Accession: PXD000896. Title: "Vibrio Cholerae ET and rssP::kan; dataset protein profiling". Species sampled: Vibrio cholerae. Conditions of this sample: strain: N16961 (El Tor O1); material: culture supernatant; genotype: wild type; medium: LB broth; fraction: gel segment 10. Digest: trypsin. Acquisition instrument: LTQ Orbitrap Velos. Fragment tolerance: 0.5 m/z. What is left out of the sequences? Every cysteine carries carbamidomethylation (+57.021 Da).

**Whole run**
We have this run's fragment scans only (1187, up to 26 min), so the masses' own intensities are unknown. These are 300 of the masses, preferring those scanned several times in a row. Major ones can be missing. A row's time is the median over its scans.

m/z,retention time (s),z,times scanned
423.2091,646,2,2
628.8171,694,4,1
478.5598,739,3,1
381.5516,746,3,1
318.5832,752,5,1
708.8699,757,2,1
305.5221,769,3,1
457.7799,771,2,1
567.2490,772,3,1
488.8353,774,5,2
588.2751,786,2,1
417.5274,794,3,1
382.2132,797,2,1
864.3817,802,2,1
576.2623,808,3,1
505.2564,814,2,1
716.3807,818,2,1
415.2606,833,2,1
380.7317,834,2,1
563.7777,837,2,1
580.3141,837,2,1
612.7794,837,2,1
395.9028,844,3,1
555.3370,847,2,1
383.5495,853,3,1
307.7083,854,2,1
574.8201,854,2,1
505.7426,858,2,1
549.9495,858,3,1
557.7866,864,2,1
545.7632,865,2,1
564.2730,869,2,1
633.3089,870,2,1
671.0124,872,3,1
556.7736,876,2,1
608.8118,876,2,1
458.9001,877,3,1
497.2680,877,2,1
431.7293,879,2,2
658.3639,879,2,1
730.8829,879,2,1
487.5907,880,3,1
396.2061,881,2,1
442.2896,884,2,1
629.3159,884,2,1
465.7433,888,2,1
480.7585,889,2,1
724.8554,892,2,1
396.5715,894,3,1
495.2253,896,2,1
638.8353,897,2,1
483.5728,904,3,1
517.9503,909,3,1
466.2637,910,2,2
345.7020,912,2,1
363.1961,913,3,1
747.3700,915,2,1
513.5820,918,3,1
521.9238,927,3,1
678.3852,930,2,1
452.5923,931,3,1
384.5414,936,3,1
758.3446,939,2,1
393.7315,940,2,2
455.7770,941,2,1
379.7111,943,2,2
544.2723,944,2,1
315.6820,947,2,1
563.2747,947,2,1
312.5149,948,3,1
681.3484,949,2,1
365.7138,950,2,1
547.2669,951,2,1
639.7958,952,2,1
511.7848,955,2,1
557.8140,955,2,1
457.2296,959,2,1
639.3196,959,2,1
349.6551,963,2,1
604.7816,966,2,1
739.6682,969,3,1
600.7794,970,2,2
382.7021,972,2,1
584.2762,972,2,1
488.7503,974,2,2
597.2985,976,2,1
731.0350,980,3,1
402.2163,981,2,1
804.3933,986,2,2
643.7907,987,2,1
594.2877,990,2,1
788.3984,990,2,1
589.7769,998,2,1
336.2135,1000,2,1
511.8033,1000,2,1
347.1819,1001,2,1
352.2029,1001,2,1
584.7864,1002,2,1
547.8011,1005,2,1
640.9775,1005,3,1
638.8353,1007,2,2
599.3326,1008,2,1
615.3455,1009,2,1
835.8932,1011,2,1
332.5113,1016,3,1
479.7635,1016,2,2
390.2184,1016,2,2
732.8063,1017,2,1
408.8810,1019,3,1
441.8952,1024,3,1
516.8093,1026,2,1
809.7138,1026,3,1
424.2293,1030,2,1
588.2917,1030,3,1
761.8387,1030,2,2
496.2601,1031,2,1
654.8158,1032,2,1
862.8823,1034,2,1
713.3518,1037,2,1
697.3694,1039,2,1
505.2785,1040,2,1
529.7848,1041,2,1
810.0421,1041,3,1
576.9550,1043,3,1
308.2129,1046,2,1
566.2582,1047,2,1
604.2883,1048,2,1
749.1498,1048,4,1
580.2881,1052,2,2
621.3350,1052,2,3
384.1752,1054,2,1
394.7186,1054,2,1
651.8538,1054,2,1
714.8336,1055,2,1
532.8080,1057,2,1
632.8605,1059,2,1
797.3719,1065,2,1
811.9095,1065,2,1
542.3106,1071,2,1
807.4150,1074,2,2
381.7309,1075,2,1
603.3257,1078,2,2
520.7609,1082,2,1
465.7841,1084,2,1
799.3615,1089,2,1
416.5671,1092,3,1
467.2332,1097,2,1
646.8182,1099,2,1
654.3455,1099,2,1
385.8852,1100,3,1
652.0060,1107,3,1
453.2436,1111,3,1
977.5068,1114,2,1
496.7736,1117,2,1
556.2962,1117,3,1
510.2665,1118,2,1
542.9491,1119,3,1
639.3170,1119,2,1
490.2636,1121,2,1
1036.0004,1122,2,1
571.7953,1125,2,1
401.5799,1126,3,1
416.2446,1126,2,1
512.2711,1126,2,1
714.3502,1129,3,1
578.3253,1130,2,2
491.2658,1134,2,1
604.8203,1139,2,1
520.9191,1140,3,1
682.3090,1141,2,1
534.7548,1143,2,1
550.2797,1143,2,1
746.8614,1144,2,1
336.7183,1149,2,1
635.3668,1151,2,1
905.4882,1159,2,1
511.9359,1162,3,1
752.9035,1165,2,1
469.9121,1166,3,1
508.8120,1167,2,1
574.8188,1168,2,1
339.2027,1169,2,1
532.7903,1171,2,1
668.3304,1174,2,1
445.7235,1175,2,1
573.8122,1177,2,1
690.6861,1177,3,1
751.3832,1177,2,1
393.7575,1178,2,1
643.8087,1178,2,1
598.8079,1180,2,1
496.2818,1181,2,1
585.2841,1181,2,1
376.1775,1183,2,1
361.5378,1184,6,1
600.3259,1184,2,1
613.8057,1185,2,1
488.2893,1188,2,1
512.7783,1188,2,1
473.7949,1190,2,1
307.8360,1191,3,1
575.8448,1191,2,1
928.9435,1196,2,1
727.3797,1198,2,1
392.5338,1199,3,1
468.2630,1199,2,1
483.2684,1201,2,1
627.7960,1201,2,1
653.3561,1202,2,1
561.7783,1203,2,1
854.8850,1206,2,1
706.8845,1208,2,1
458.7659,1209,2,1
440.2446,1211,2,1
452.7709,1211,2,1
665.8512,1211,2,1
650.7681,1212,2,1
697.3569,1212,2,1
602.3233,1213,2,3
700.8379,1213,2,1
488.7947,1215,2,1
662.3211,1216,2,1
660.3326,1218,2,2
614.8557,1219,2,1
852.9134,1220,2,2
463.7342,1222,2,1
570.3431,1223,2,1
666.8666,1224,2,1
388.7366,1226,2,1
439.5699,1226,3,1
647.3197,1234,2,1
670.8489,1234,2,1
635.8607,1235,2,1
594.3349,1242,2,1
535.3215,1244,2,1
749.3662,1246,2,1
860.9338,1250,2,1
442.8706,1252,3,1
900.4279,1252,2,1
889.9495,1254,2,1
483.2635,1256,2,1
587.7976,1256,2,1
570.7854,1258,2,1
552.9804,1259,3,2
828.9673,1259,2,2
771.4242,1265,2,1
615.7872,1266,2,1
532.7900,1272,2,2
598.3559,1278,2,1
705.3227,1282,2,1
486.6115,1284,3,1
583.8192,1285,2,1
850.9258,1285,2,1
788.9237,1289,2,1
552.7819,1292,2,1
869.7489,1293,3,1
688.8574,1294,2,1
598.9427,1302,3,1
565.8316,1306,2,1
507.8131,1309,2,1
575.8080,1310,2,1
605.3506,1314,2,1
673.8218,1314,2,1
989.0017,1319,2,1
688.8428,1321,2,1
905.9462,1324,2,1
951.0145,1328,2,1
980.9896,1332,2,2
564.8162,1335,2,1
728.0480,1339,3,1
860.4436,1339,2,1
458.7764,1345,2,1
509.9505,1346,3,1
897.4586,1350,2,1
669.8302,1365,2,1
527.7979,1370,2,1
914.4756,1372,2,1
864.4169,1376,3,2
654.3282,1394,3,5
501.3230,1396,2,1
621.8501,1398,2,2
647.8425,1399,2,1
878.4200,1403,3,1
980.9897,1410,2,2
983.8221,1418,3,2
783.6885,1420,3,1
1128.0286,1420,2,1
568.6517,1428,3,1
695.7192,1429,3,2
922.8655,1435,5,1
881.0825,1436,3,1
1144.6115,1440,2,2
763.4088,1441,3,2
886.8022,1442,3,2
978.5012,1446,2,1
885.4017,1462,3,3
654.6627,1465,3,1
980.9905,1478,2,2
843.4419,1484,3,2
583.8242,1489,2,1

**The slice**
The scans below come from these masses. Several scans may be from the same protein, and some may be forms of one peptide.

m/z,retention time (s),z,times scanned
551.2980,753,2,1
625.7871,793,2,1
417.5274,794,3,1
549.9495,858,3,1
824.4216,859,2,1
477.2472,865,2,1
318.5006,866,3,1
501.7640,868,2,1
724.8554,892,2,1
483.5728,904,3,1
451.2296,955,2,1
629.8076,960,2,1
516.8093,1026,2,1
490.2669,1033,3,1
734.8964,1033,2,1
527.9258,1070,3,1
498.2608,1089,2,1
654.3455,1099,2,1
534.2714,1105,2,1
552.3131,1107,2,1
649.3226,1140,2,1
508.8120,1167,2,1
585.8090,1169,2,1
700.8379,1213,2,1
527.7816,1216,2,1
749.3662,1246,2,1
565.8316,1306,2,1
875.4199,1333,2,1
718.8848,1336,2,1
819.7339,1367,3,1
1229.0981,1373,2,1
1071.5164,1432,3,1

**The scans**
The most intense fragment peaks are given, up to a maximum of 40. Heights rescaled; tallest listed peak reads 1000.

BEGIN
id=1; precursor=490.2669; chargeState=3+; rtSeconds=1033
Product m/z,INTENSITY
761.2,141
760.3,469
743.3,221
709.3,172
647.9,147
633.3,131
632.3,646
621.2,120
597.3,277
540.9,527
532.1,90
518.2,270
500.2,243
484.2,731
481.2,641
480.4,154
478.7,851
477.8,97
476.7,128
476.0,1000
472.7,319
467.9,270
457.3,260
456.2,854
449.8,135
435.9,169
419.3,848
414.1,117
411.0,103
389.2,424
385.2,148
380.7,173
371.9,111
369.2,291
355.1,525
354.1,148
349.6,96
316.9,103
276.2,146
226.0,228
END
Proposed sequence: DRLVPQQNELTR
Chance of being right: 99%
Next best: none
From: Flagellar hook protein FlgE (flgE, A0A5C9Q2I9)
Explained peaks: [(276.2, "y2"), (355.1, "b6^2+"), (380.7, "y6^2+"), (385.2, "b3"), (389.2, "y3"), (419.3, "b7^2+"), (476.0, "b8^2+"), (500.2, "y4-H2O"), (518.2, "y4"), (540.9, "b9^2+"), (597.3, "b10^2+"), (632.3, "y5"), (633.3, "y5 isotope"), (647.9, "b11^2+"), (709.3, "b6"), (743.3, "y6-NH3"), (760.3, "y6"), (761.2, "y6 isotope")]

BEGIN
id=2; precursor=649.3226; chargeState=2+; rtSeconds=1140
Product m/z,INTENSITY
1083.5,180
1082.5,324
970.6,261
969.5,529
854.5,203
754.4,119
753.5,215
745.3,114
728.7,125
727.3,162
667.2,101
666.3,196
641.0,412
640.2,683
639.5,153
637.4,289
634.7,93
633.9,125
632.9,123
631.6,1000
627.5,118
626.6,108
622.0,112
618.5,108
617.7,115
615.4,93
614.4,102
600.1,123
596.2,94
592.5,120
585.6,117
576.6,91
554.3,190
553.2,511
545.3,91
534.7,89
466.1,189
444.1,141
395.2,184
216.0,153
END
Proposed sequence: TNIDTSISAYGR
Chance of being right: 99%
Next best: none
From: Flagellar hook-associated protein 2 (fliD, Q9KQ63)
Explained peaks: [(216.0, "b2"), (395.2, "y3"), (444.1, "b4"), (466.1, "y4"), (545.3, "b5"), (553.2, "y5"), (554.3, "y5 isotope"), (640.2, "prec-H2O^2+"), (666.3, "y6"), (667.2, "y6 isotope"), (727.3, "b7-H2O"), (745.3, "b7"), (753.5, "y7"), (754.4, "y7 isotope"), (854.5, "y8"), (969.5, "y9"), (970.6, "y9 isotope"), (1082.5, "y10"), (1083.5, "y10 isotope")]

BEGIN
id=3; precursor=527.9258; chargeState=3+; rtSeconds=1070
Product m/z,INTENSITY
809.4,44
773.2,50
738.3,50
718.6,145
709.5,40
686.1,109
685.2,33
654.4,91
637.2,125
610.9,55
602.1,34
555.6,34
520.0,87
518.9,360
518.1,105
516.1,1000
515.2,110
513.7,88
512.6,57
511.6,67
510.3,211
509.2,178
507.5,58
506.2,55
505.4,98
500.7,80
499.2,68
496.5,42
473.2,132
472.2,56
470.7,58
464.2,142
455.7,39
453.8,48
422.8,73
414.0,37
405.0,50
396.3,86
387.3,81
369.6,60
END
Proposed sequence: KGGTQWDATQFSGAK
Chance of being right: 99%
Next best: none
From: Flagellar hook protein FlgE (flgE, A0A5C9Q2I9)
Explained peaks: [(387.3, "b7^2+"), (396.3, "y8-H2O^2+"), (422.8, "b8^2+"), (464.2, "b9-H2O^2+"), (472.2, "b5"), (473.2, "b9^2+"), (509.2, "y5"), (637.2, "y6"), (654.4, "b12^2+"), (718.6, "b14^2+ or y14-H2O^2+"), (738.3, "y7"), (773.2, "b7"), (809.4, "y8")]

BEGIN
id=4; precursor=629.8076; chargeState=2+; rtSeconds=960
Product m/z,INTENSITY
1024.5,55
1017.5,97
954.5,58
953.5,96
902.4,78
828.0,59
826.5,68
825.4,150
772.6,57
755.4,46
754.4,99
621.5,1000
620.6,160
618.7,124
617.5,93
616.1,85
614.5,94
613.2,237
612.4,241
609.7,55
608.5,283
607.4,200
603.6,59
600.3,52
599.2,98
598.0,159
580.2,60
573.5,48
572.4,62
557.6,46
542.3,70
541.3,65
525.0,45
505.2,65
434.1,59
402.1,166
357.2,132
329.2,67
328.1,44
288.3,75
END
Proposed sequence: M[Oxidation]SAQAEPGNPLK
Chance of being right: 90%
Next best: none
From: Flagellar hook-associated protein 2 (fliD, Q9KQ63)
Explained peaks: [(357.2, "y3"), (434.1, "b4"), (505.2, "b5"), (620.6, "prec-H2O^2+"), (754.4, "y7"), (755.4, "y7 isotope"), (825.4, "y8"), (826.5, "y8 isotope"), (902.4, "b9"), (953.5, "y9"), (954.5, "y9 isotope"), (1024.5, "y10")]

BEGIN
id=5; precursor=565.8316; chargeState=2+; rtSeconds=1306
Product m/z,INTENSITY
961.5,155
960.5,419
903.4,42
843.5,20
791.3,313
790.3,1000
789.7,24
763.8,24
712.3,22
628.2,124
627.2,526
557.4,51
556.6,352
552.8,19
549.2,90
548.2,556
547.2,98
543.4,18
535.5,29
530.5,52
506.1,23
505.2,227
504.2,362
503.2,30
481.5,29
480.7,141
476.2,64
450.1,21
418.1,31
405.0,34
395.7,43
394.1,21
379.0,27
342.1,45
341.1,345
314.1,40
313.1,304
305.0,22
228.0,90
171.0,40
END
Proposed sequence: AVGIYPEILR
Chance of being right: 99%
Next best: none
From: Amino acid ABC transporter substrate-binding protein (FXF03_09530, A0ABD7SNR3)
Explained peaks: [(171.0, "b2"), (228.0, "b3"), (305.0, "y5-H2O^2+"), (313.1, "a4"), (341.1, "b4"), (395.7, "y6^2+"), (476.2, "a5"), (480.7, "y8^2+"), (504.2, "b5"), (556.6, "prec-H2O^2+"), (627.2, "y5"), (628.2, "y5 isotope"), (712.3, "b7-H2O"), (790.3, "y6"), (791.3, "y6 isotope"), (843.5, "b8"), (903.4, "y7"), (960.5, "y8"), (961.5, "y8 isotope")]

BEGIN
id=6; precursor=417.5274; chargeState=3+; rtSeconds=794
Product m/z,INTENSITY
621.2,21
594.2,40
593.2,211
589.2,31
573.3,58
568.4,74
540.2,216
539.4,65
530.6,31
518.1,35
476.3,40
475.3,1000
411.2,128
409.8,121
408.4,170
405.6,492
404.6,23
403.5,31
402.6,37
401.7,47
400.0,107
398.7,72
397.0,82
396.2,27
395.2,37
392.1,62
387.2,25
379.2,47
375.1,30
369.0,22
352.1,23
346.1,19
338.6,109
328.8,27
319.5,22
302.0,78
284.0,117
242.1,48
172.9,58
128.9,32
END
Proposed sequence: DGELCSAGDKAK
Chance of being right: 99%
Next best: none
From: Spindolin (F0M16_10120, A0A5Q6PJ66)
Explained peaks: [(172.9, "b2"), (284.0, "b3-H2O"), (302.0, "b3"), (338.6, "y7^2+"), (346.1, "y3"), (397.0, "b4-H2O"), (409.8, "y8-H2O^2+"), (475.3, "y9^2+"), (540.2, "y10^2+"), (568.4, "y11^2+"), (589.2, "y6")]

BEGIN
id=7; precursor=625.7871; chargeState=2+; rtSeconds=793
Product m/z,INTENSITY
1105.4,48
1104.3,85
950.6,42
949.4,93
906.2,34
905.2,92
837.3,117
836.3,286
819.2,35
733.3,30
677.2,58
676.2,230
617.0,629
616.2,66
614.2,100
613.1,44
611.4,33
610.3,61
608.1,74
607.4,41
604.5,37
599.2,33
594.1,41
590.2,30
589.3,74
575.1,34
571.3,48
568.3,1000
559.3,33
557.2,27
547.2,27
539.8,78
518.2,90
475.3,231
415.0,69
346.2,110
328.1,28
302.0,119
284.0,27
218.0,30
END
The same neutral mass as scan 6, at another charge and at about the same time. Shared peaks include that scan's b3, y3, y6, y9^2+, y10^2+ and y11^2+.
Proposed sequence: DGELCSAGDKAK
Chance of being right: 99%
Next best: none
From: Spindolin (F0M16_10120, A0A5Q6PJ66)
Explained peaks: [(218.0, "y2"), (284.0, "b3-H2O"), (302.0, "b3"), (328.1, "y3-H2O"), (346.2, "y3"), (415.0, "b4"), (475.3, "y9^2+"), (518.2, "y5"), (539.8, "y10^2+"), (547.2, "a5"), (557.2, "b5-H2O"), (568.3, "y11^2+"), (571.3, "y6-H2O"), (575.1, "b5"), (589.3, "y6"), (590.2, "y6 isotope"), (617.0, "prec-H2O^2+"), (676.2, "y7"), (677.2, "y7 isotope"), (733.3, "b7"), (819.2, "y8-NH3"), (836.3, "y8"), (837.3, "y8 isotope"), (905.2, "b9"), (906.2, "b9 isotope"), (949.4, "y9"), (1104.3, "b11"), (1105.4, "b11 isotope")]

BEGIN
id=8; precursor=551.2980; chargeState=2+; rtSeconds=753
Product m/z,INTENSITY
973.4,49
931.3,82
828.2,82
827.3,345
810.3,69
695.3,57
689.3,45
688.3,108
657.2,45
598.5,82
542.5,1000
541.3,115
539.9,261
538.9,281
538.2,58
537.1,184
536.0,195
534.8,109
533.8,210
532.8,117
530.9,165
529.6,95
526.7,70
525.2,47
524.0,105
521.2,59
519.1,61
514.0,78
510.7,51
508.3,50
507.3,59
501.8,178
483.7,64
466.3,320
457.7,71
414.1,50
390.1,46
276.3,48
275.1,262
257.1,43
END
Proposed sequence: VANEQGLDKK
Chance of being right: 99%
Next best: none
From: Flagellar hook protein FlgE (flgE, A0A5C9Q2I9)
Explained peaks: [(275.1, "y2"), (390.1, "y3"), (414.1, "b4"), (466.3, "y8^2+"), (501.8, "y9^2+"), (525.2, "b5-NH3"), (542.5, "prec-H2O^2+"), (688.3, "y6"), (689.3, "y6 isotope"), (695.3, "b7-NH3"), (810.3, "b8-NH3"), (827.3, "b8"), (828.2, "b8 isotope"), (931.3, "y8")]

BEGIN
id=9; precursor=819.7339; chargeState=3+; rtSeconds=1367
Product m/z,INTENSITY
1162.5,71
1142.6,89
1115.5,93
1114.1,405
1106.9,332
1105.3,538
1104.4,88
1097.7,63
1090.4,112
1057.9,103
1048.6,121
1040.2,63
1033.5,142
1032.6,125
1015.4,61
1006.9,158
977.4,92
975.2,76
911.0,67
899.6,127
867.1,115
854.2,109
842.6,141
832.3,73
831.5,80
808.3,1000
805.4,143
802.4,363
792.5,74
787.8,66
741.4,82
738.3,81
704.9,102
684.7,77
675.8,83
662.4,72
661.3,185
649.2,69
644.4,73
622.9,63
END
Proposed sequence: IDFDENGSVLATYSNGINTTLGR
Chance of being right: 90%
Next best: none
From: Flagellar hook protein FlgE (flgE, A0A5C9Q2I9)
Explained peaks: [(622.9, "b12-H2O^2+"), (661.3, "y6"), (662.4, "y6 isotope"), (741.4, "y14^2+"), (831.5, "y8"), (842.6, "b16^2+"), (977.4, "b9"), (1006.9, "b19^2+"), (1015.4, "y10-NH3"), (1032.6, "y10 or y20-H2O^2+"), (1090.4, "b10"), (1104.4, "b21-H2O^2+"), (1115.5, "y21^2+")]

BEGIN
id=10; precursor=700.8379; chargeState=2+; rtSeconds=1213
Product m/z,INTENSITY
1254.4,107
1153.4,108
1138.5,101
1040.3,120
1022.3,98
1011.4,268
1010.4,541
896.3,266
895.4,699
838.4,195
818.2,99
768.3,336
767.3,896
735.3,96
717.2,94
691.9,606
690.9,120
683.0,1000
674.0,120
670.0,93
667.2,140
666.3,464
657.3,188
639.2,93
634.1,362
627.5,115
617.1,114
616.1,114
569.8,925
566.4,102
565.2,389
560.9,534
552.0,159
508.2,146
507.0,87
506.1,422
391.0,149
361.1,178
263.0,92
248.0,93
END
Proposed sequence: FDQDGATTGFLTK
Chance of being right: 99%
Next best: none
From: Flagellar hook protein FlgE (flgE, A0A5C9Q2I9)
Explained peaks: [(248.0, "y2"), (263.0, "b2"), (361.1, "y3"), (391.0, "b3"), (506.1, "b4"), (507.0, "b4 isotope"), (508.2, "y4"), (560.9, "y11-H2O^2+"), (565.2, "y5"), (566.4, "y5 isotope"), (569.8, "y11^2+"), (616.1, "b6-H2O"), (617.1, "b6-NH3"), (627.5, "y12^2+"), (634.1, "b6"), (666.3, "y6"), (667.2, "y6 isotope"), (691.9, "prec-H2O^2+"), (717.2, "b7-H2O"), (735.3, "b7"), (767.3, "y7"), (768.3, "y7 isotope"), (818.2, "b8-H2O"), (838.4, "y8"), (895.4, "y9"), (896.3, "y9 isotope"), (1010.4, "y10"), (1011.4, "y10 isotope"), (1022.3, "b10-H2O"), (1040.3, "b10"), (1138.5, "y11"), (1153.4, "b11"), (1254.4, "b12")]

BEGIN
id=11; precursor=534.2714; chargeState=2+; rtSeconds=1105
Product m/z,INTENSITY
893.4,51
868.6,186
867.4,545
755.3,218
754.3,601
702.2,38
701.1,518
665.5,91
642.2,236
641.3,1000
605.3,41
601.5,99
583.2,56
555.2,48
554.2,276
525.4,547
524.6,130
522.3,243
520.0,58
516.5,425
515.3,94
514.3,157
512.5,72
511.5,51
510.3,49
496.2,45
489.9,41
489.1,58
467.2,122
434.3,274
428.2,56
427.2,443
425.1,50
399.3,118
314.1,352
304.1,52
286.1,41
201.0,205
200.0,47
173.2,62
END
Proposed sequence: AEILSSYER
Chance of being right: 99%
Next best: none
From: Inorganic pyrophosphatase (ppa, Q9KP34)
Explained peaks: [(173.2, "a2"), (201.0, "b2"), (304.1, "y2"), (314.1, "b3"), (427.2, "b4"), (428.2, "b4 isotope"), (434.3, "y7^2+"), (467.2, "y3"), (496.2, "b5-H2O"), (514.3, "b5"), (525.4, "prec-H2O^2+"), (554.2, "y4"), (555.2, "y4 isotope"), (583.2, "b6-H2O"), (601.5, "b6"), (641.3, "y5"), (642.2, "y5 isotope"), (754.3, "y6"), (755.3, "y6 isotope"), (867.4, "y7"), (868.6, "y7 isotope"), (893.4, "b8")]

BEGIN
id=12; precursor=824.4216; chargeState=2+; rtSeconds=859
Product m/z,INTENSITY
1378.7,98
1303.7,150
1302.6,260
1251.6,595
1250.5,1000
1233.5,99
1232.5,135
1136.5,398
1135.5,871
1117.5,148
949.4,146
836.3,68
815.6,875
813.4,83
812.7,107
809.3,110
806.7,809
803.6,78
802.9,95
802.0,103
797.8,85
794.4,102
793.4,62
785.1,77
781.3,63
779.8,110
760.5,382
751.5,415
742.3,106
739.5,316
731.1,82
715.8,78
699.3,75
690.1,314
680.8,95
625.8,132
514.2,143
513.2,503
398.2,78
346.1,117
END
Relative to scan 7, this peptide measures about 397.27 Da heavier. Shared peaks include scan 7's y3, y8 and y9. Shifted by that mass: that scan's b3 to 699.3 (b7 here), b9 to 1302.6 (b13 here).
Proposed sequence: AVVKDGELCSAGDKAK
Chance of being right: 99%
Next best: none
From: Spindolin (F0M16_10120, A0A5Q6PJ66)
Explained peaks: [(346.1, "y3"), (398.2, "b4"), (513.2, "b5"), (514.2, "b5 isotope"), (625.8, "y12^2+"), (680.8, "y13-H2O^2+"), (690.1, "y13^2+"), (699.3, "b7"), (715.8, "b14^2+"), (739.5, "y14^2+"), (751.5, "b15^2+"), (779.8, "y15-H2O^2+"), (794.4, "b8-H2O"), (815.6, "prec-H2O^2+"), (836.3, "y8"), (949.4, "y9"), (1117.5, "y11-H2O"), (1135.5, "y11"), (1136.5, "y11 isotope"), (1232.5, "y12-H2O"), (1250.5, "y12"), (1251.6, "y12 isotope"), (1302.6, "b13"), (1303.7, "b13 isotope"), (1378.7, "y13")]

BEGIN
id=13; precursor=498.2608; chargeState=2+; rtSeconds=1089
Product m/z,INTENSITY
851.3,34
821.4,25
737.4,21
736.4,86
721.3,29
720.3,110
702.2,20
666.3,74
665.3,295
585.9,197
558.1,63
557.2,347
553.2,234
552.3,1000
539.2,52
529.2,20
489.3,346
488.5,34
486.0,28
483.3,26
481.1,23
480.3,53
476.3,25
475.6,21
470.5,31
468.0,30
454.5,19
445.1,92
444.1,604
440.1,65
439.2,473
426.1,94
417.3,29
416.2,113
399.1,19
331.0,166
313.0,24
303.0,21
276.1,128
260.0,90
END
Proposed sequence: SGDAILYTR
Chance of being right: 99%
Next best: none
From: Spindolin (F0M16_10120, A0A5Q6PJ66)
Explained peaks: [(260.0, "b3"), (276.1, "y2"), (303.0, "a4"), (313.0, "b4-H2O"), (331.0, "b4"), (416.2, "a5"), (426.1, "b5-H2O or y7^2+"), (439.2, "y3"), (440.1, "y3 isotope"), (444.1, "b5"), (445.1, "b5 isotope"), (489.3, "prec-H2O^2+"), (539.2, "b6-H2O"), (552.3, "y4"), (553.2, "y4 isotope"), (557.2, "b6"), (558.1, "b6 isotope"), (665.3, "y5"), (666.3, "y5 isotope"), (702.2, "b7-H2O"), (720.3, "b7"), (721.3, "b7 isotope"), (736.4, "y6"), (737.4, "y6 isotope"), (821.4, "b8"), (851.3, "y7")]

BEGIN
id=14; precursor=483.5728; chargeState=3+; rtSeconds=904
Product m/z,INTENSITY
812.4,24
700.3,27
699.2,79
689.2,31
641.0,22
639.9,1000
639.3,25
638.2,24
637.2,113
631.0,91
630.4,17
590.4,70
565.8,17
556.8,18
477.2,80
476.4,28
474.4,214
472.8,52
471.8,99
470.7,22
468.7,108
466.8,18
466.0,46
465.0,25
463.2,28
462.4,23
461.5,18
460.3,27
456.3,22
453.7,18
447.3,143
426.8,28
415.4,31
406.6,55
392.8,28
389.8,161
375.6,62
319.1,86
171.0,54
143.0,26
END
Against scan 12, the neutral mass is about 199.13 Da lighter. Recurring here: scan 12's b7. Moved by the same mass, divided by the ion's charge: that scan's y8 to 637.2 (y6 here), y13^2+ to 590.4 (y11^2+ here), y14^2+ to 639.9 (y12^2+ here).
Proposed sequence: AVVKDGELCSAGDK
Chance of being right: 99%
Next best: none
From: Spindolin (F0M16_10120, A0A5Q6PJ66)
Explained peaks: [(143.0, "a2"), (171.0, "b2"), (319.1, "y3"), (375.6, "y7^2+"), (406.6, "b8^2+"), (468.7, "y9^2+"), (477.2, "y5"), (590.4, "y11^2+"), (631.0, "y12-H2O^2+ or y12-NH3^2+"), (637.2, "y6"), (638.2, "y6 isotope"), (639.9, "y12^2+"), (689.2, "y13^2+"), (699.2, "b7"), (700.3, "b7 isotope"), (812.4, "b8")]

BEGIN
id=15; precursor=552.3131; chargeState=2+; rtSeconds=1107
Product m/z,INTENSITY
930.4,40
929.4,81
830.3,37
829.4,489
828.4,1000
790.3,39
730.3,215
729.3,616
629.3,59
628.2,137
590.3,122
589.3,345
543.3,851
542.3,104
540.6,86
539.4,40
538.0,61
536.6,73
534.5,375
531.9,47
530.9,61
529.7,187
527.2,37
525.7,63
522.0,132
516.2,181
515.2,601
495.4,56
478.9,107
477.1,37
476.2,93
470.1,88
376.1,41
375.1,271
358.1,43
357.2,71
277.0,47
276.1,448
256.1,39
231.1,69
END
Proposed sequence: FKVTLPQDR
Chance of being right: 99%
Next best: none
From: Spindolin (F0M16_10120, A0A5Q6PJ66)
Explained peaks: [(276.1, "b2"), (357.2, "b3-H2O"), (375.1, "b3"), (376.1, "b3 isotope"), (476.2, "b4"), (477.1, "b4 isotope"), (478.9, "y8^2+"), (515.2, "y4"), (516.2, "y4 isotope"), (543.3, "prec-H2O^2+"), (589.3, "b5"), (590.3, "b5 isotope"), (628.2, "y5"), (629.3, "y5 isotope"), (729.3, "y6"), (730.3, "y6 isotope"), (828.4, "y7"), (829.4, "y7 isotope"), (929.4, "b8"), (930.4, "b8 isotope")]

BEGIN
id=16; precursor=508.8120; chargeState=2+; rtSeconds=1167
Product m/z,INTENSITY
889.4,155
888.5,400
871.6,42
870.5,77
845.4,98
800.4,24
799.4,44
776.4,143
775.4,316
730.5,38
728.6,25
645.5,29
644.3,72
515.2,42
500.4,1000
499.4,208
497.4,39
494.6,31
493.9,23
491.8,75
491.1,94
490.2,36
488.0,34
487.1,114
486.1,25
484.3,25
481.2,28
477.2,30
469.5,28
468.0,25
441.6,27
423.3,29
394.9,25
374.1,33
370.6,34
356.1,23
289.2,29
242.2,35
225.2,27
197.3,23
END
Proposed sequence: KLMEILAAK
Chance of being right: 99%
Next best: none
From: 5-carboxymethyl-2-hydroxymuconate Delta-isomerase (hpcD, A0A085RG86)
Explained peaks: [(225.2, "b2-NH3"), (242.2, "b2"), (289.2, "y3"), (356.1, "b3-NH3"), (484.3, "b4-H2O"), (499.4, "prec-H2O^2+"), (515.2, "y5"), (644.3, "y6"), (645.5, "y6 isotope"), (775.4, "y7"), (776.4, "y7 isotope"), (799.4, "b7"), (800.4, "b7 isotope"), (888.5, "y8"), (889.4, "y8 isotope")]

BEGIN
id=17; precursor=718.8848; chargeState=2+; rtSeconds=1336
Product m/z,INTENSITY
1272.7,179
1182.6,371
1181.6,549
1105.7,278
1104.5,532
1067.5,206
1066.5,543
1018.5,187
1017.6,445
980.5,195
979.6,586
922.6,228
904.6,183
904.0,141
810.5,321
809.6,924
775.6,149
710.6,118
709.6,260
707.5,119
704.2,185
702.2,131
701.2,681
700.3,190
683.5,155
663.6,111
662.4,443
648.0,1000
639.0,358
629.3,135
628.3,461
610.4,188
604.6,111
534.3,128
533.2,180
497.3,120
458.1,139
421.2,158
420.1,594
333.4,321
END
Proposed sequence: AAIDSGLFEISSVK
Chance of being right: 99%
Next best: none
From: 5-carboxymethyl-2-hydroxymuconate Delta-isomerase (hpcD, A0A085RG86)
Explained peaks: [(333.4, "y3"), (420.1, "y4"), (421.2, "y4 isotope"), (458.1, "b5"), (497.3, "b6-H2O"), (533.2, "y5"), (610.4, "b7-H2O"), (628.3, "b7"), (629.3, "b7 isotope"), (648.0, "y12^2+"), (662.4, "y6"), (663.6, "y6 isotope"), (683.5, "y13^2+"), (775.6, "b8"), (809.6, "y7"), (810.5, "y7 isotope"), (904.6, "b9 or y8-H2O"), (922.6, "y8"), (979.6, "y9"), (980.5, "y9 isotope"), (1017.6, "b10"), (1018.5, "b10 isotope"), (1066.5, "y10"), (1067.5, "y10 isotope"), (1104.5, "b11"), (1105.7, "b11 isotope"), (1181.6, "y11"), (1182.6, "y11 isotope"), (1272.7, "b13-H2O")]

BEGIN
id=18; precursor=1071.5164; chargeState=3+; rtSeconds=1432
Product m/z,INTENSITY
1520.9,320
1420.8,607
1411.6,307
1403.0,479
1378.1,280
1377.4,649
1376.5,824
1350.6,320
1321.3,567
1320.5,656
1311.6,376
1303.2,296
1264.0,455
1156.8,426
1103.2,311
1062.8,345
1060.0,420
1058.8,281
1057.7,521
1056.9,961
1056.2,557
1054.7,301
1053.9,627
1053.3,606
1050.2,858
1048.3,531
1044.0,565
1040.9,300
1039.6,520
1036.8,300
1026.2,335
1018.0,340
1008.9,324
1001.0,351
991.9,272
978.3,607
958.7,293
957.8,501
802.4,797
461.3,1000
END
Proposed sequence: GSFGSISNGSLEQSNIDM[Oxidation]TQELVDLISAQR
Chance of being right: 60%
Next best: none
From: Flagellar hook protein FlgE (flgE, A0A5C9Q2I9), if the peptide is right
Explained peaks: [(461.3, "y4"), (802.4, "y7"), (1156.8, "b22^2+"), (1264.0, "b24^2+"), (1320.5, "b25^2+"), (1376.5, "b26^2+")]

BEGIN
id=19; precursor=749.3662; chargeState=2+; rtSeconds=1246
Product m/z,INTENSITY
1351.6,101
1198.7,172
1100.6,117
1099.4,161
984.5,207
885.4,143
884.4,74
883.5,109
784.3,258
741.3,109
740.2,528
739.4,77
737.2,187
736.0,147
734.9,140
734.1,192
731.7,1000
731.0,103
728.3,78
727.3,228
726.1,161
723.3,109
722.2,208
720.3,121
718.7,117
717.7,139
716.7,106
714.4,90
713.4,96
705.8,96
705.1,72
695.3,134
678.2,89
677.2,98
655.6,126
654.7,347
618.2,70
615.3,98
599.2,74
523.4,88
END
Proposed sequence: EGIVDTVNFSM[Oxidation]AAK
Chance of being right: 99%
Next best: none
From: Amino acid ABC transporter substrate-binding protein (FXF03_09530, A0ABD7SNR3)
Explained peaks: [(523.4, "y5"), (615.3, "b6"), (740.2, "prec-H2O^2+"), (784.3, "y7"), (883.5, "y8"), (884.4, "y8 isotope"), (984.5, "y9"), (1099.4, "y10"), (1198.7, "y11"), (1351.6, "b13")]

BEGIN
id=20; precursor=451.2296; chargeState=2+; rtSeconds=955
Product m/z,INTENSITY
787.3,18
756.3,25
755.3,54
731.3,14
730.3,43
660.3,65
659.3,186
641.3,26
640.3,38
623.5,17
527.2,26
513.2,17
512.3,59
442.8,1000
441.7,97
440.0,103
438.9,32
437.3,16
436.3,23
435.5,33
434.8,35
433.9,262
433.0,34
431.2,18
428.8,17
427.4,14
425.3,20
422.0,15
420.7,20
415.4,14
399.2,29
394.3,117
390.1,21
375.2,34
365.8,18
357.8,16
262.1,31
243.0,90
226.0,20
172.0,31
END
Proposed sequence: NGAFHLDK
Chance of being right: 99%
Next best: none
From: Flagellar hook protein FlgE (flgE, A0A5C9Q2I9)
Explained peaks: [(172.0, "b2"), (243.0, "b3"), (262.1, "y2"), (375.2, "y3"), (390.1, "b4"), (394.3, "y7^2+"), (512.3, "y4"), (513.2, "y4 isotope"), (527.2, "b5"), (640.3, "b6"), (659.3, "y5"), (660.3, "y5 isotope"), (730.3, "y6"), (731.3, "y6 isotope"), (755.3, "b7"), (756.3, "b7 isotope")]

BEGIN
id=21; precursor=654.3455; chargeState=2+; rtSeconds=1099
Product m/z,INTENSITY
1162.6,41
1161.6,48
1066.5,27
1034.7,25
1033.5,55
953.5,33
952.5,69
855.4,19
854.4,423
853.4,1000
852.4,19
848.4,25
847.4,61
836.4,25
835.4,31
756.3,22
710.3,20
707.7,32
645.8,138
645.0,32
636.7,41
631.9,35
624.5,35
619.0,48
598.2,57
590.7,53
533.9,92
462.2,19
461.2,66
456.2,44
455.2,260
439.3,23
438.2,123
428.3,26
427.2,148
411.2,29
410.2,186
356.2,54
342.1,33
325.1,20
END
Proposed sequence: AGLNVPSAHWQK
Chance of being right: 99%
Next best: none
From: Spindolin (F0M16_10120, A0A5Q6PJ66)
Explained peaks: [(356.2, "b4"), (427.2, "y7^2+ or a5"), (438.2, "b5-NH3"), (439.3, "b5-NH3 isotope"), (455.2, "b5"), (456.2, "b5 isotope"), (461.2, "y3"), (462.2, "y3 isotope"), (533.9, "y9^2+"), (598.2, "y4"), (619.0, "y11^2+"), (710.3, "b8"), (756.3, "y6"), (835.4, "y7-H2O"), (847.4, "b9"), (848.4, "b9 isotope"), (853.4, "y7"), (854.4, "y7 isotope"), (952.5, "y8"), (953.5, "y8 isotope"), (1033.5, "b10"), (1034.7, "b10 isotope"), (1066.5, "y9")]

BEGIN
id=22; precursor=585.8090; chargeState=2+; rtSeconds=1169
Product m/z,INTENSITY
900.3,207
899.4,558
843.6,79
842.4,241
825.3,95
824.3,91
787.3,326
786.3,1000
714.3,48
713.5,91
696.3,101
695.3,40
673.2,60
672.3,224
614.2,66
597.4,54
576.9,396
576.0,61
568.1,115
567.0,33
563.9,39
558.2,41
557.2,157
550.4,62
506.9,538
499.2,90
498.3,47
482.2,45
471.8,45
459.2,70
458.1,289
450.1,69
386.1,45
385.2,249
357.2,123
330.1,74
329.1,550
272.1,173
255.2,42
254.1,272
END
Proposed sequence: ASIINDVEGPR
Chance of being right: 99%
Next best: none
From: Flagellar hook-associated protein 2 (fliD, Q9KQ63)
Explained peaks: [(254.1, "b3-H2O or y2-H2O"), (272.1, "y2 or b3"), (329.1, "y3"), (357.2, "a4"), (385.2, "b4"), (386.1, "b4 isotope"), (458.1, "y4"), (459.2, "y4 isotope"), (482.2, "b5-NH3"), (499.2, "b5"), (506.9, "y9^2+"), (550.4, "y10^2+"), (557.2, "y5"), (558.2, "y5 isotope"), (576.9, "prec-H2O^2+"), (597.4, "b6-NH3"), (614.2, "b6"), (672.3, "y6"), (673.2, "y6 isotope"), (695.3, "b7-H2O"), (696.3, "b7-NH3"), (713.5, "b7"), (714.3, "b7 isotope"), (786.3, "y7"), (787.3, "y7 isotope"), (824.3, "b8-H2O"), (825.3, "b8-NH3"), (842.4, "b8"), (899.4, "y8"), (900.3, "y8 isotope")]

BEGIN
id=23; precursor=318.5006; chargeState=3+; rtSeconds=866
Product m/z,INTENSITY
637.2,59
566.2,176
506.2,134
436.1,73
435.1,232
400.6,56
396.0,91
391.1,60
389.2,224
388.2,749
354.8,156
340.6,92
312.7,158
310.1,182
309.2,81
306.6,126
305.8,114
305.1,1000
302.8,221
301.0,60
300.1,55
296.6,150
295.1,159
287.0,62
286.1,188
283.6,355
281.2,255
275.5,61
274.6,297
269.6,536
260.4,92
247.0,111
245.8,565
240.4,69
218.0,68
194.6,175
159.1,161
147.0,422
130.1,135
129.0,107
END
Proposed sequence: YRDMAAVK
Chance of being right: 99%
Next best: none
From: Spindolin (F0M16_10120, A0A5Q6PJ66)
Explained peaks: [(147.0, "y1"), (159.1, "y3^2+"), (194.6, "y4^2+"), (218.0, "b3^2+"), (260.4, "y5^2+"), (274.6, "b4-H2O^2+"), (283.6, "b4^2+"), (300.1, "y3-NH3"), (310.1, "b5-H2O^2+"), (312.7, "prec-H2O^3+"), (354.8, "b6^2+"), (388.2, "y4"), (389.2, "y4 isotope"), (435.1, "b3"), (436.1, "b3 isotope"), (566.2, "b4"), (637.2, "b5")]

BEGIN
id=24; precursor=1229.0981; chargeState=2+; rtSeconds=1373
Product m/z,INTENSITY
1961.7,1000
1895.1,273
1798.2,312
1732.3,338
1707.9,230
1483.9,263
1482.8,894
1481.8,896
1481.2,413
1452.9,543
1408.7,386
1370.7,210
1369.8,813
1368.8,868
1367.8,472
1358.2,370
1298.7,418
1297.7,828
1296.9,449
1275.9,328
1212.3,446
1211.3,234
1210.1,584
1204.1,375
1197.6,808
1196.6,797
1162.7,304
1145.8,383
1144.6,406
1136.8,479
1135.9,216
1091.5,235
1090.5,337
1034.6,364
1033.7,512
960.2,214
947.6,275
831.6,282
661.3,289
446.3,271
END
The same neutral mass as scan 9, at another charge and at about the same time. Shared peaks include scan 9's b10, y6 and y8.
Proposed sequence: IDFDENGSVLATYSNGINTTLGR
Chance of being right: 90%
Next best: none
From: Flagellar hook protein FlgE (flgE, A0A5C9Q2I9)
Explained peaks: [(446.3, "y4"), (661.3, "y6"), (831.6, "y8"), (1090.5, "b10"), (1091.5, "b10 isotope"), (1296.9, "y12"), (1367.8, "y13"), (1481.2, "y14")]

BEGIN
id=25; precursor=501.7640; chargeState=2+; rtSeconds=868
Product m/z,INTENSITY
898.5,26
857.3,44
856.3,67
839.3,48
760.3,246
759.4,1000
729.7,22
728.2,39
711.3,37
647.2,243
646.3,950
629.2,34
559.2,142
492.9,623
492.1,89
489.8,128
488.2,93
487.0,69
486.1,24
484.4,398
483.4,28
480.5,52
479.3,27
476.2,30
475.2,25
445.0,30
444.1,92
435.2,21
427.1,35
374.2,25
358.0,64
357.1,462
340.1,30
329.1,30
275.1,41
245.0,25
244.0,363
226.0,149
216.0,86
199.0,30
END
Proposed sequence: NEISANVQK
Chance of being right: 99%
Next best: none
From: Spindolin (F0M16_10120, A0A5Q6PJ66)
Explained peaks: [(216.0, "a2"), (226.0, "b2-H2O"), (244.0, "b2"), (275.1, "y2"), (329.1, "a3"), (340.1, "b3-NH3"), (357.1, "b3"), (358.0, "b3 isotope"), (374.2, "y3"), (427.1, "b4-NH3"), (444.1, "b4"), (445.0, "b4 isotope"), (488.2, "y4"), (492.9, "prec-H2O^2+"), (559.2, "y5"), (646.3, "y6"), (647.2, "y6 isotope"), (711.3, "b7-NH3"), (728.2, "b7"), (759.4, "y7"), (760.3, "y7 isotope"), (839.3, "b8-NH3"), (856.3, "b8"), (857.3, "b8 isotope")]

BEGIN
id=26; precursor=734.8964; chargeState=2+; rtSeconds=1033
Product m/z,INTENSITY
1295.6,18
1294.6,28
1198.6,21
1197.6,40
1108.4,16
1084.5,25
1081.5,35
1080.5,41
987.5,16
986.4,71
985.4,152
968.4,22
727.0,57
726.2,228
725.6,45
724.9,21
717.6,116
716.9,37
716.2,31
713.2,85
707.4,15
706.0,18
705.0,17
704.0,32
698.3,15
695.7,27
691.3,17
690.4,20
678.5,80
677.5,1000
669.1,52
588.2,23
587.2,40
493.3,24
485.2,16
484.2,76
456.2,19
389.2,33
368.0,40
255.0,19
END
Proposed sequence: DRLVPQQNELTR
Chance of being right: 99%
Next best: none
From: Flagellar hook protein FlgE (flgE, A0A5C9Q2I9)
Explained peaks: [(255.0, "b2-NH3"), (368.0, "b3-NH3"), (389.2, "y3"), (484.2, "b4"), (485.2, "b4 isotope"), (493.3, "y8^2+"), (677.5, "y11^2+"), (968.4, "y8-NH3"), (985.4, "y8"), (986.4, "y8 isotope"), (1080.5, "b9"), (1081.5, "b9 isotope"), (1084.5, "y9"), (1197.6, "y10"), (1198.6, "y10 isotope"), (1294.6, "b11"), (1295.6, "b11 isotope")]

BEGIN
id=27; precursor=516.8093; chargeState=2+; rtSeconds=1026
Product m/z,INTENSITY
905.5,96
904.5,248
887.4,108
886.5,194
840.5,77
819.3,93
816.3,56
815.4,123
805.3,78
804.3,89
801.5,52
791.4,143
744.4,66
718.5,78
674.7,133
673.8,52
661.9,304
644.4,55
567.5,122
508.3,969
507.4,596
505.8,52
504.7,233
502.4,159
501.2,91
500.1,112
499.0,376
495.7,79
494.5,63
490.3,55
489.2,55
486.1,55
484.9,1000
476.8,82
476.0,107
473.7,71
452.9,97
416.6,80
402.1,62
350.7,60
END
Against scan 16, the neutral mass is about 15.99 Da heavier. Shared peaks include scan 16's y6. Shifted by that mass: scan 16's b7 to 815.4, y7 to 791.4, y8 to 904.5.
Proposed sequence: KLM[Oxidation]EILAAK
Chance of being right: 99%
Next best: none
From: 5-carboxymethyl-2-hydroxymuconate Delta-isomerase (hpcD, A0A085RG86)
Explained peaks: [(402.1, "y4"), (452.9, "y8^2+"), (490.3, "a4"), (507.4, "prec-H2O^2+"), (644.4, "y6"), (744.4, "b6"), (791.4, "y7"), (815.4, "b7"), (816.3, "b7 isotope"), (886.5, "b8"), (887.4, "b8 isotope"), (904.5, "y8"), (905.5, "y8 isotope")]

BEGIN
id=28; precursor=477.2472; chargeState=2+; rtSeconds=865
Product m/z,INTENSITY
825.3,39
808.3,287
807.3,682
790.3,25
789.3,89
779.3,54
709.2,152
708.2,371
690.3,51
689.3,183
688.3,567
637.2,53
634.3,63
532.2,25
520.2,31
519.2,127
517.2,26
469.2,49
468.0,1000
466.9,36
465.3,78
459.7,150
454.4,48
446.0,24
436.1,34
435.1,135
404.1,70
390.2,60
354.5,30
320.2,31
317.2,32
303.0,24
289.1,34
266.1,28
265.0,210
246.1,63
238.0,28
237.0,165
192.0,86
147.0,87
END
The same neutral mass as scan 23, in a different charge state and at about the same time. The peaks in common include scan 23's b3, b5 and y1.
Proposed sequence: YRDMAAVK
Chance of being right: 99%
Next best: none
From: Spindolin (F0M16_10120, A0A5Q6PJ66)
Explained peaks: [(147.0, "y1"), (246.1, "y2"), (303.0, "b2-NH3"), (317.2, "y3"), (320.2, "b2"), (435.1, "b3"), (436.1, "b3 isotope"), (468.0, "prec-H2O^2+"), (519.2, "y5"), (520.2, "y5 isotope"), (634.3, "y6"), (637.2, "b5"), (708.2, "b6"), (709.2, "b6 isotope"), (779.3, "a7"), (789.3, "b7-H2O"), (807.3, "b7"), (808.3, "b7 isotope")]

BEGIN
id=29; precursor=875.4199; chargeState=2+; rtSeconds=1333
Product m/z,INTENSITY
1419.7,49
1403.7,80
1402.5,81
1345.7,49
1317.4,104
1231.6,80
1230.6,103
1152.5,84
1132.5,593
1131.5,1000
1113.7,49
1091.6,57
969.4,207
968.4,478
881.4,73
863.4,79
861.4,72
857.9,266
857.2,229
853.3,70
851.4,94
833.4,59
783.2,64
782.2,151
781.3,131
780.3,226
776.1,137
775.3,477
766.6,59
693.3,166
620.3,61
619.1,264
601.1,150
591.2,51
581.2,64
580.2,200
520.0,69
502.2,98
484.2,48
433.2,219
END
Proposed sequence: AEFGDVYSTSLFTNAK
Chance of being right: 50%
Next best: AEFGDVYSTSIFTNAK (prob. 50%)
Mass alone cannot separate the I and L versions.
From: Flagellar hook protein FlgE (flgE, A0A5C9Q2I9)
Explained peaks for the first candidate: [(433.2, "y4"), (502.2, "b5-H2O"), (520.0, "b5"), (580.2, "y5"), (581.2, "y5 isotope"), (591.2, "a6"), (601.1, "b6-H2O"), (619.1, "b6"), (620.3, "b6 isotope"), (693.3, "y6"), (775.3, "y14^2+"), (780.3, "y7"), (781.3, "y7 isotope"), (782.2, "b7"), (783.2, "b7 isotope"), (863.4, "y8-H2O"), (881.4, "y8"), (968.4, "y9"), (969.4, "y9 isotope"), (1131.5, "y10"), (1132.5, "y10 isotope"), (1152.5, "b11-H2O"), (1230.6, "y11"), (1231.6, "y11 isotope"), (1317.4, "b12"), (1345.7, "y12"), (1402.5, "y13"), (1403.7, "y13 isotope")]

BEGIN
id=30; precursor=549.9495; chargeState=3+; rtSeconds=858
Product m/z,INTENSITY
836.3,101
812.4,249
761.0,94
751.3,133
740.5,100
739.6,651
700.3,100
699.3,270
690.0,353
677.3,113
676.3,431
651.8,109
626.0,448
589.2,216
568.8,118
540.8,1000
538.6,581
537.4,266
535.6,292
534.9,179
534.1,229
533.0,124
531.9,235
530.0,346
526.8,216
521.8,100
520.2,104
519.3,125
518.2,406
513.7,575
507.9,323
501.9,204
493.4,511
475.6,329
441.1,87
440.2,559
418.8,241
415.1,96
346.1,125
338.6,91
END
Same neutral mass as scan 12, in a different charge state and at about the same time. Shared peaks include scan 12's b7, b15^2+, y3, y8, y12^2+, y13^2+ and y14^2+.
Proposed sequence: AVVKDGELCSAGDKAK
Chance of being right: 99%
Next best: none
From: Spindolin (F0M16_10120, A0A5Q6PJ66)
Explained peaks: [(338.6, "y7^2+"), (346.1, "y3"), (418.8, "y8^2+"), (475.6, "y9^2+"), (493.4, "y14^3+"), (518.2, "y5"), (519.3, "y5 isotope"), (589.2, "y6"), (626.0, "y12^2+"), (651.8, "b13^2+"), (676.3, "y7"), (677.3, "y7 isotope"), (690.0, "y13^2+"), (699.3, "b7"), (700.3, "b7 isotope"), (739.6, "y14^2+"), (751.3, "b15^2+"), (812.4, "b8"), (836.3, "y8")]

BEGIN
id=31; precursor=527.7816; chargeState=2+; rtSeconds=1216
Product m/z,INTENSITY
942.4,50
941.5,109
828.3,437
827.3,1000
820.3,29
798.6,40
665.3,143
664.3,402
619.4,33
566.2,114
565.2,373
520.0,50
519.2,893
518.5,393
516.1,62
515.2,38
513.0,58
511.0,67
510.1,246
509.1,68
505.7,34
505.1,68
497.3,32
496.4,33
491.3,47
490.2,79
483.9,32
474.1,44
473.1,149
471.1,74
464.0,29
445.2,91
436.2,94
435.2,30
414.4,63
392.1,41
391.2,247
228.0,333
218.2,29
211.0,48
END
Proposed sequence: LNYVEFAAK
Chance of being right: 50%
Next best: INYVEFAAK (prob. 50%)
Mass alone cannot separate the I and L versions.
From: Glyoxalase (BC353_18465, A0A395UGL4)
Explained peaks for the first candidate: [(211.0, "b2-NH3"), (218.2, "y2"), (228.0, "b2"), (391.2, "b3"), (392.1, "b3 isotope"), (414.4, "y7^2+"), (436.2, "y4"), (471.1, "y8^2+"), (473.1, "b4-NH3"), (474.1, "b4-NH3 isotope"), (490.2, "b4"), (518.5, "prec-H2O^2+"), (565.2, "y5"), (566.2, "y5 isotope"), (664.3, "y6"), (665.3, "y6 isotope"), (820.3, "b7-NH3"), (827.3, "y7"), (828.3, "y7 isotope"), (941.5, "y8"), (942.4, "y8 isotope")]

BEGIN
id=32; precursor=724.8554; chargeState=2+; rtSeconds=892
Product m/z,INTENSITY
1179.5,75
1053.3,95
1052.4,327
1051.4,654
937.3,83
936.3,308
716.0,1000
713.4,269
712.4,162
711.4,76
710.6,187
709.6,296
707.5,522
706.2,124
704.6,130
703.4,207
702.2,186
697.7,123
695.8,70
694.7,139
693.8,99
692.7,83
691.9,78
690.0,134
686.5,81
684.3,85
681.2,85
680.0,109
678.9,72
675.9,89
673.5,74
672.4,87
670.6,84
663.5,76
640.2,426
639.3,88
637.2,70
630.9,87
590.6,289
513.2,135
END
Compared with scan 12, the neutral mass is about 199.13 Da lighter. The peaks in common include scan 12's b5. Shifted by that mass, divided by the ion's charge: that scan's y8 to 637.2 (y6 here), y11 to 936.3 (y9 here), y12 to 1051.4 (y10 here), y13 to 1179.5 (y11 here), y14^2+ to 640.2 (y12^2+ here).
Proposed sequence: AVVKDGELCSAGDK
Chance of being right: 90%
Next best: none
From: Spindolin (F0M16_10120, A0A5Q6PJ66)
Explained peaks: [(513.2, "b5"), (637.2, "y6"), (640.2, "y12^2+"), (716.0, "prec-H2O^2+"), (936.3, "y9"), (937.3, "y9 isotope"), (1051.4, "y10"), (1052.4, "y10 isotope"), (1179.5, "y11")]

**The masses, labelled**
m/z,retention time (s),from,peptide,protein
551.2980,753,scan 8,VANEQGLDKK,flgE
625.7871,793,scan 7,DGELCSAGDKAK,Spindolin (A0A5Q6PJ66)
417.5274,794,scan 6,DGELCSAGDKAK,Spindolin (A0A5Q6PJ66)
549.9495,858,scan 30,AVVKDGELCSAGDKAK,Spindolin (A0A5Q6PJ66)
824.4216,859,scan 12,AVVKDGELCSAGDKAK,Spindolin (A0A5Q6PJ66)
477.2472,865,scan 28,YRDMAAVK,Spindolin (A0A5Q6PJ66)
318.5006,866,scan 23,YRDMAAVK,Spindolin (A0A5Q6PJ66)
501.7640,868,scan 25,NEISANVQK,Spindolin (A0A5Q6PJ66)
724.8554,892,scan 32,AVVKDGELCSAGDK,Spindolin (A0A5Q6PJ66)
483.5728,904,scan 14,AVVKDGELCSAGDK,Spindolin (A0A5Q6PJ66)
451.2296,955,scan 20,NGAFHLDK,flgE
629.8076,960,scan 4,M[Oxidation]SAQAEPGNPLK,fliD
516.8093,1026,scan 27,KLM[Oxidation]EILAAK,hpcD
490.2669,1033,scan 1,DRLVPQQNELTR,flgE
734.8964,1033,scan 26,DRLVPQQNELTR,flgE
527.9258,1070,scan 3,KGGTQWDATQFSGAK,flgE
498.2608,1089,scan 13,SGDAILYTR,Spindolin (A0A5Q6PJ66)
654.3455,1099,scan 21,AGLNVPSAHWQK,Spindolin (A0A5Q6PJ66)
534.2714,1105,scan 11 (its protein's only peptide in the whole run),AEILSSYER,ppa (rests on one peptide)
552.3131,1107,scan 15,FKVTLPQDR,Spindolin (A0A5Q6PJ66)
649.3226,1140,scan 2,TNIDTSISAYGR,fliD
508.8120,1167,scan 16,KLMEILAAK,hpcD
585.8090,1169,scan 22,ASIINDVEGPR,fliD
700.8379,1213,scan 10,FDQDGATTGFLTK,flgE
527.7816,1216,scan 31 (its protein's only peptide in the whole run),LNYVEFAAK (I or L uncertain),Glyoxalase (A0A395UGL4) (rests on one peptide)
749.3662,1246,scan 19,EGIVDTVNFSM[Oxidation]AAK,Amino acid ABC transporter substrate-binding protein (A0ABD7SNR3)
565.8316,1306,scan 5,AVGIYPEILR,Amino acid ABC transporter substrate-binding protein (A0ABD7SNR3)
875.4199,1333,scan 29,AEFGDVYSTSLFTNAK (I or L uncertain),flgE
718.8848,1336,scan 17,AAIDSGLFEISSVK,hpcD
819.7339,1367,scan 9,IDFDENGSVLATYSNGINTTLGR,flgE
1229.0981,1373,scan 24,IDFDENGSVLATYSNGINTTLGR,flgE
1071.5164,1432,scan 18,GSFGSISNGSLEQSNIDM[Oxidation]TQELVDLISAQR (uncertain),"flgE, if the peptide is right"

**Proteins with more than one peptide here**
- Scans 1, 3, 8, 9, 10, 20, 24, 26 and 29: 7 peptides of Flagellar hook protein FlgE (flgE, A0A5C9Q2I9). These scans cover residues 36-51, 94-113, 310-345 and 351-374 of its 434 residues. Scan 18 may belong here too.
- Scans 2, 4 and 22: 3 peptides of Flagellar hook-associated protein 2 (fliD, Q9KQ63). These scans cover residues 38-49, 162-172 and 188-199 of its 666 residues.
- Scans 5 and 19: 2 peptides of Amino acid ABC transporter substrate-binding protein (FXF03_09530, A0ABD7SNR3). These scans cover residues 43-52 and 198-211 of its 261 residues.
- Scans 6, 7, 12, 13, 14, 15, 21, 23, 25, 28, 30 and 32: 8 peptides of Spindolin (F0M16_10120, A0A5Q6PJ66). These scans cover residues 84-128 and 193-210 of its 402 residues.
- Scans 16, 17 and 27: 2 peptides of 5-carboxymethyl-2-hydroxymuconate Delta-isomerase (hpcD, A0A085RG86). These scans cover residues 28-41 and 83-91 of its 116 residues.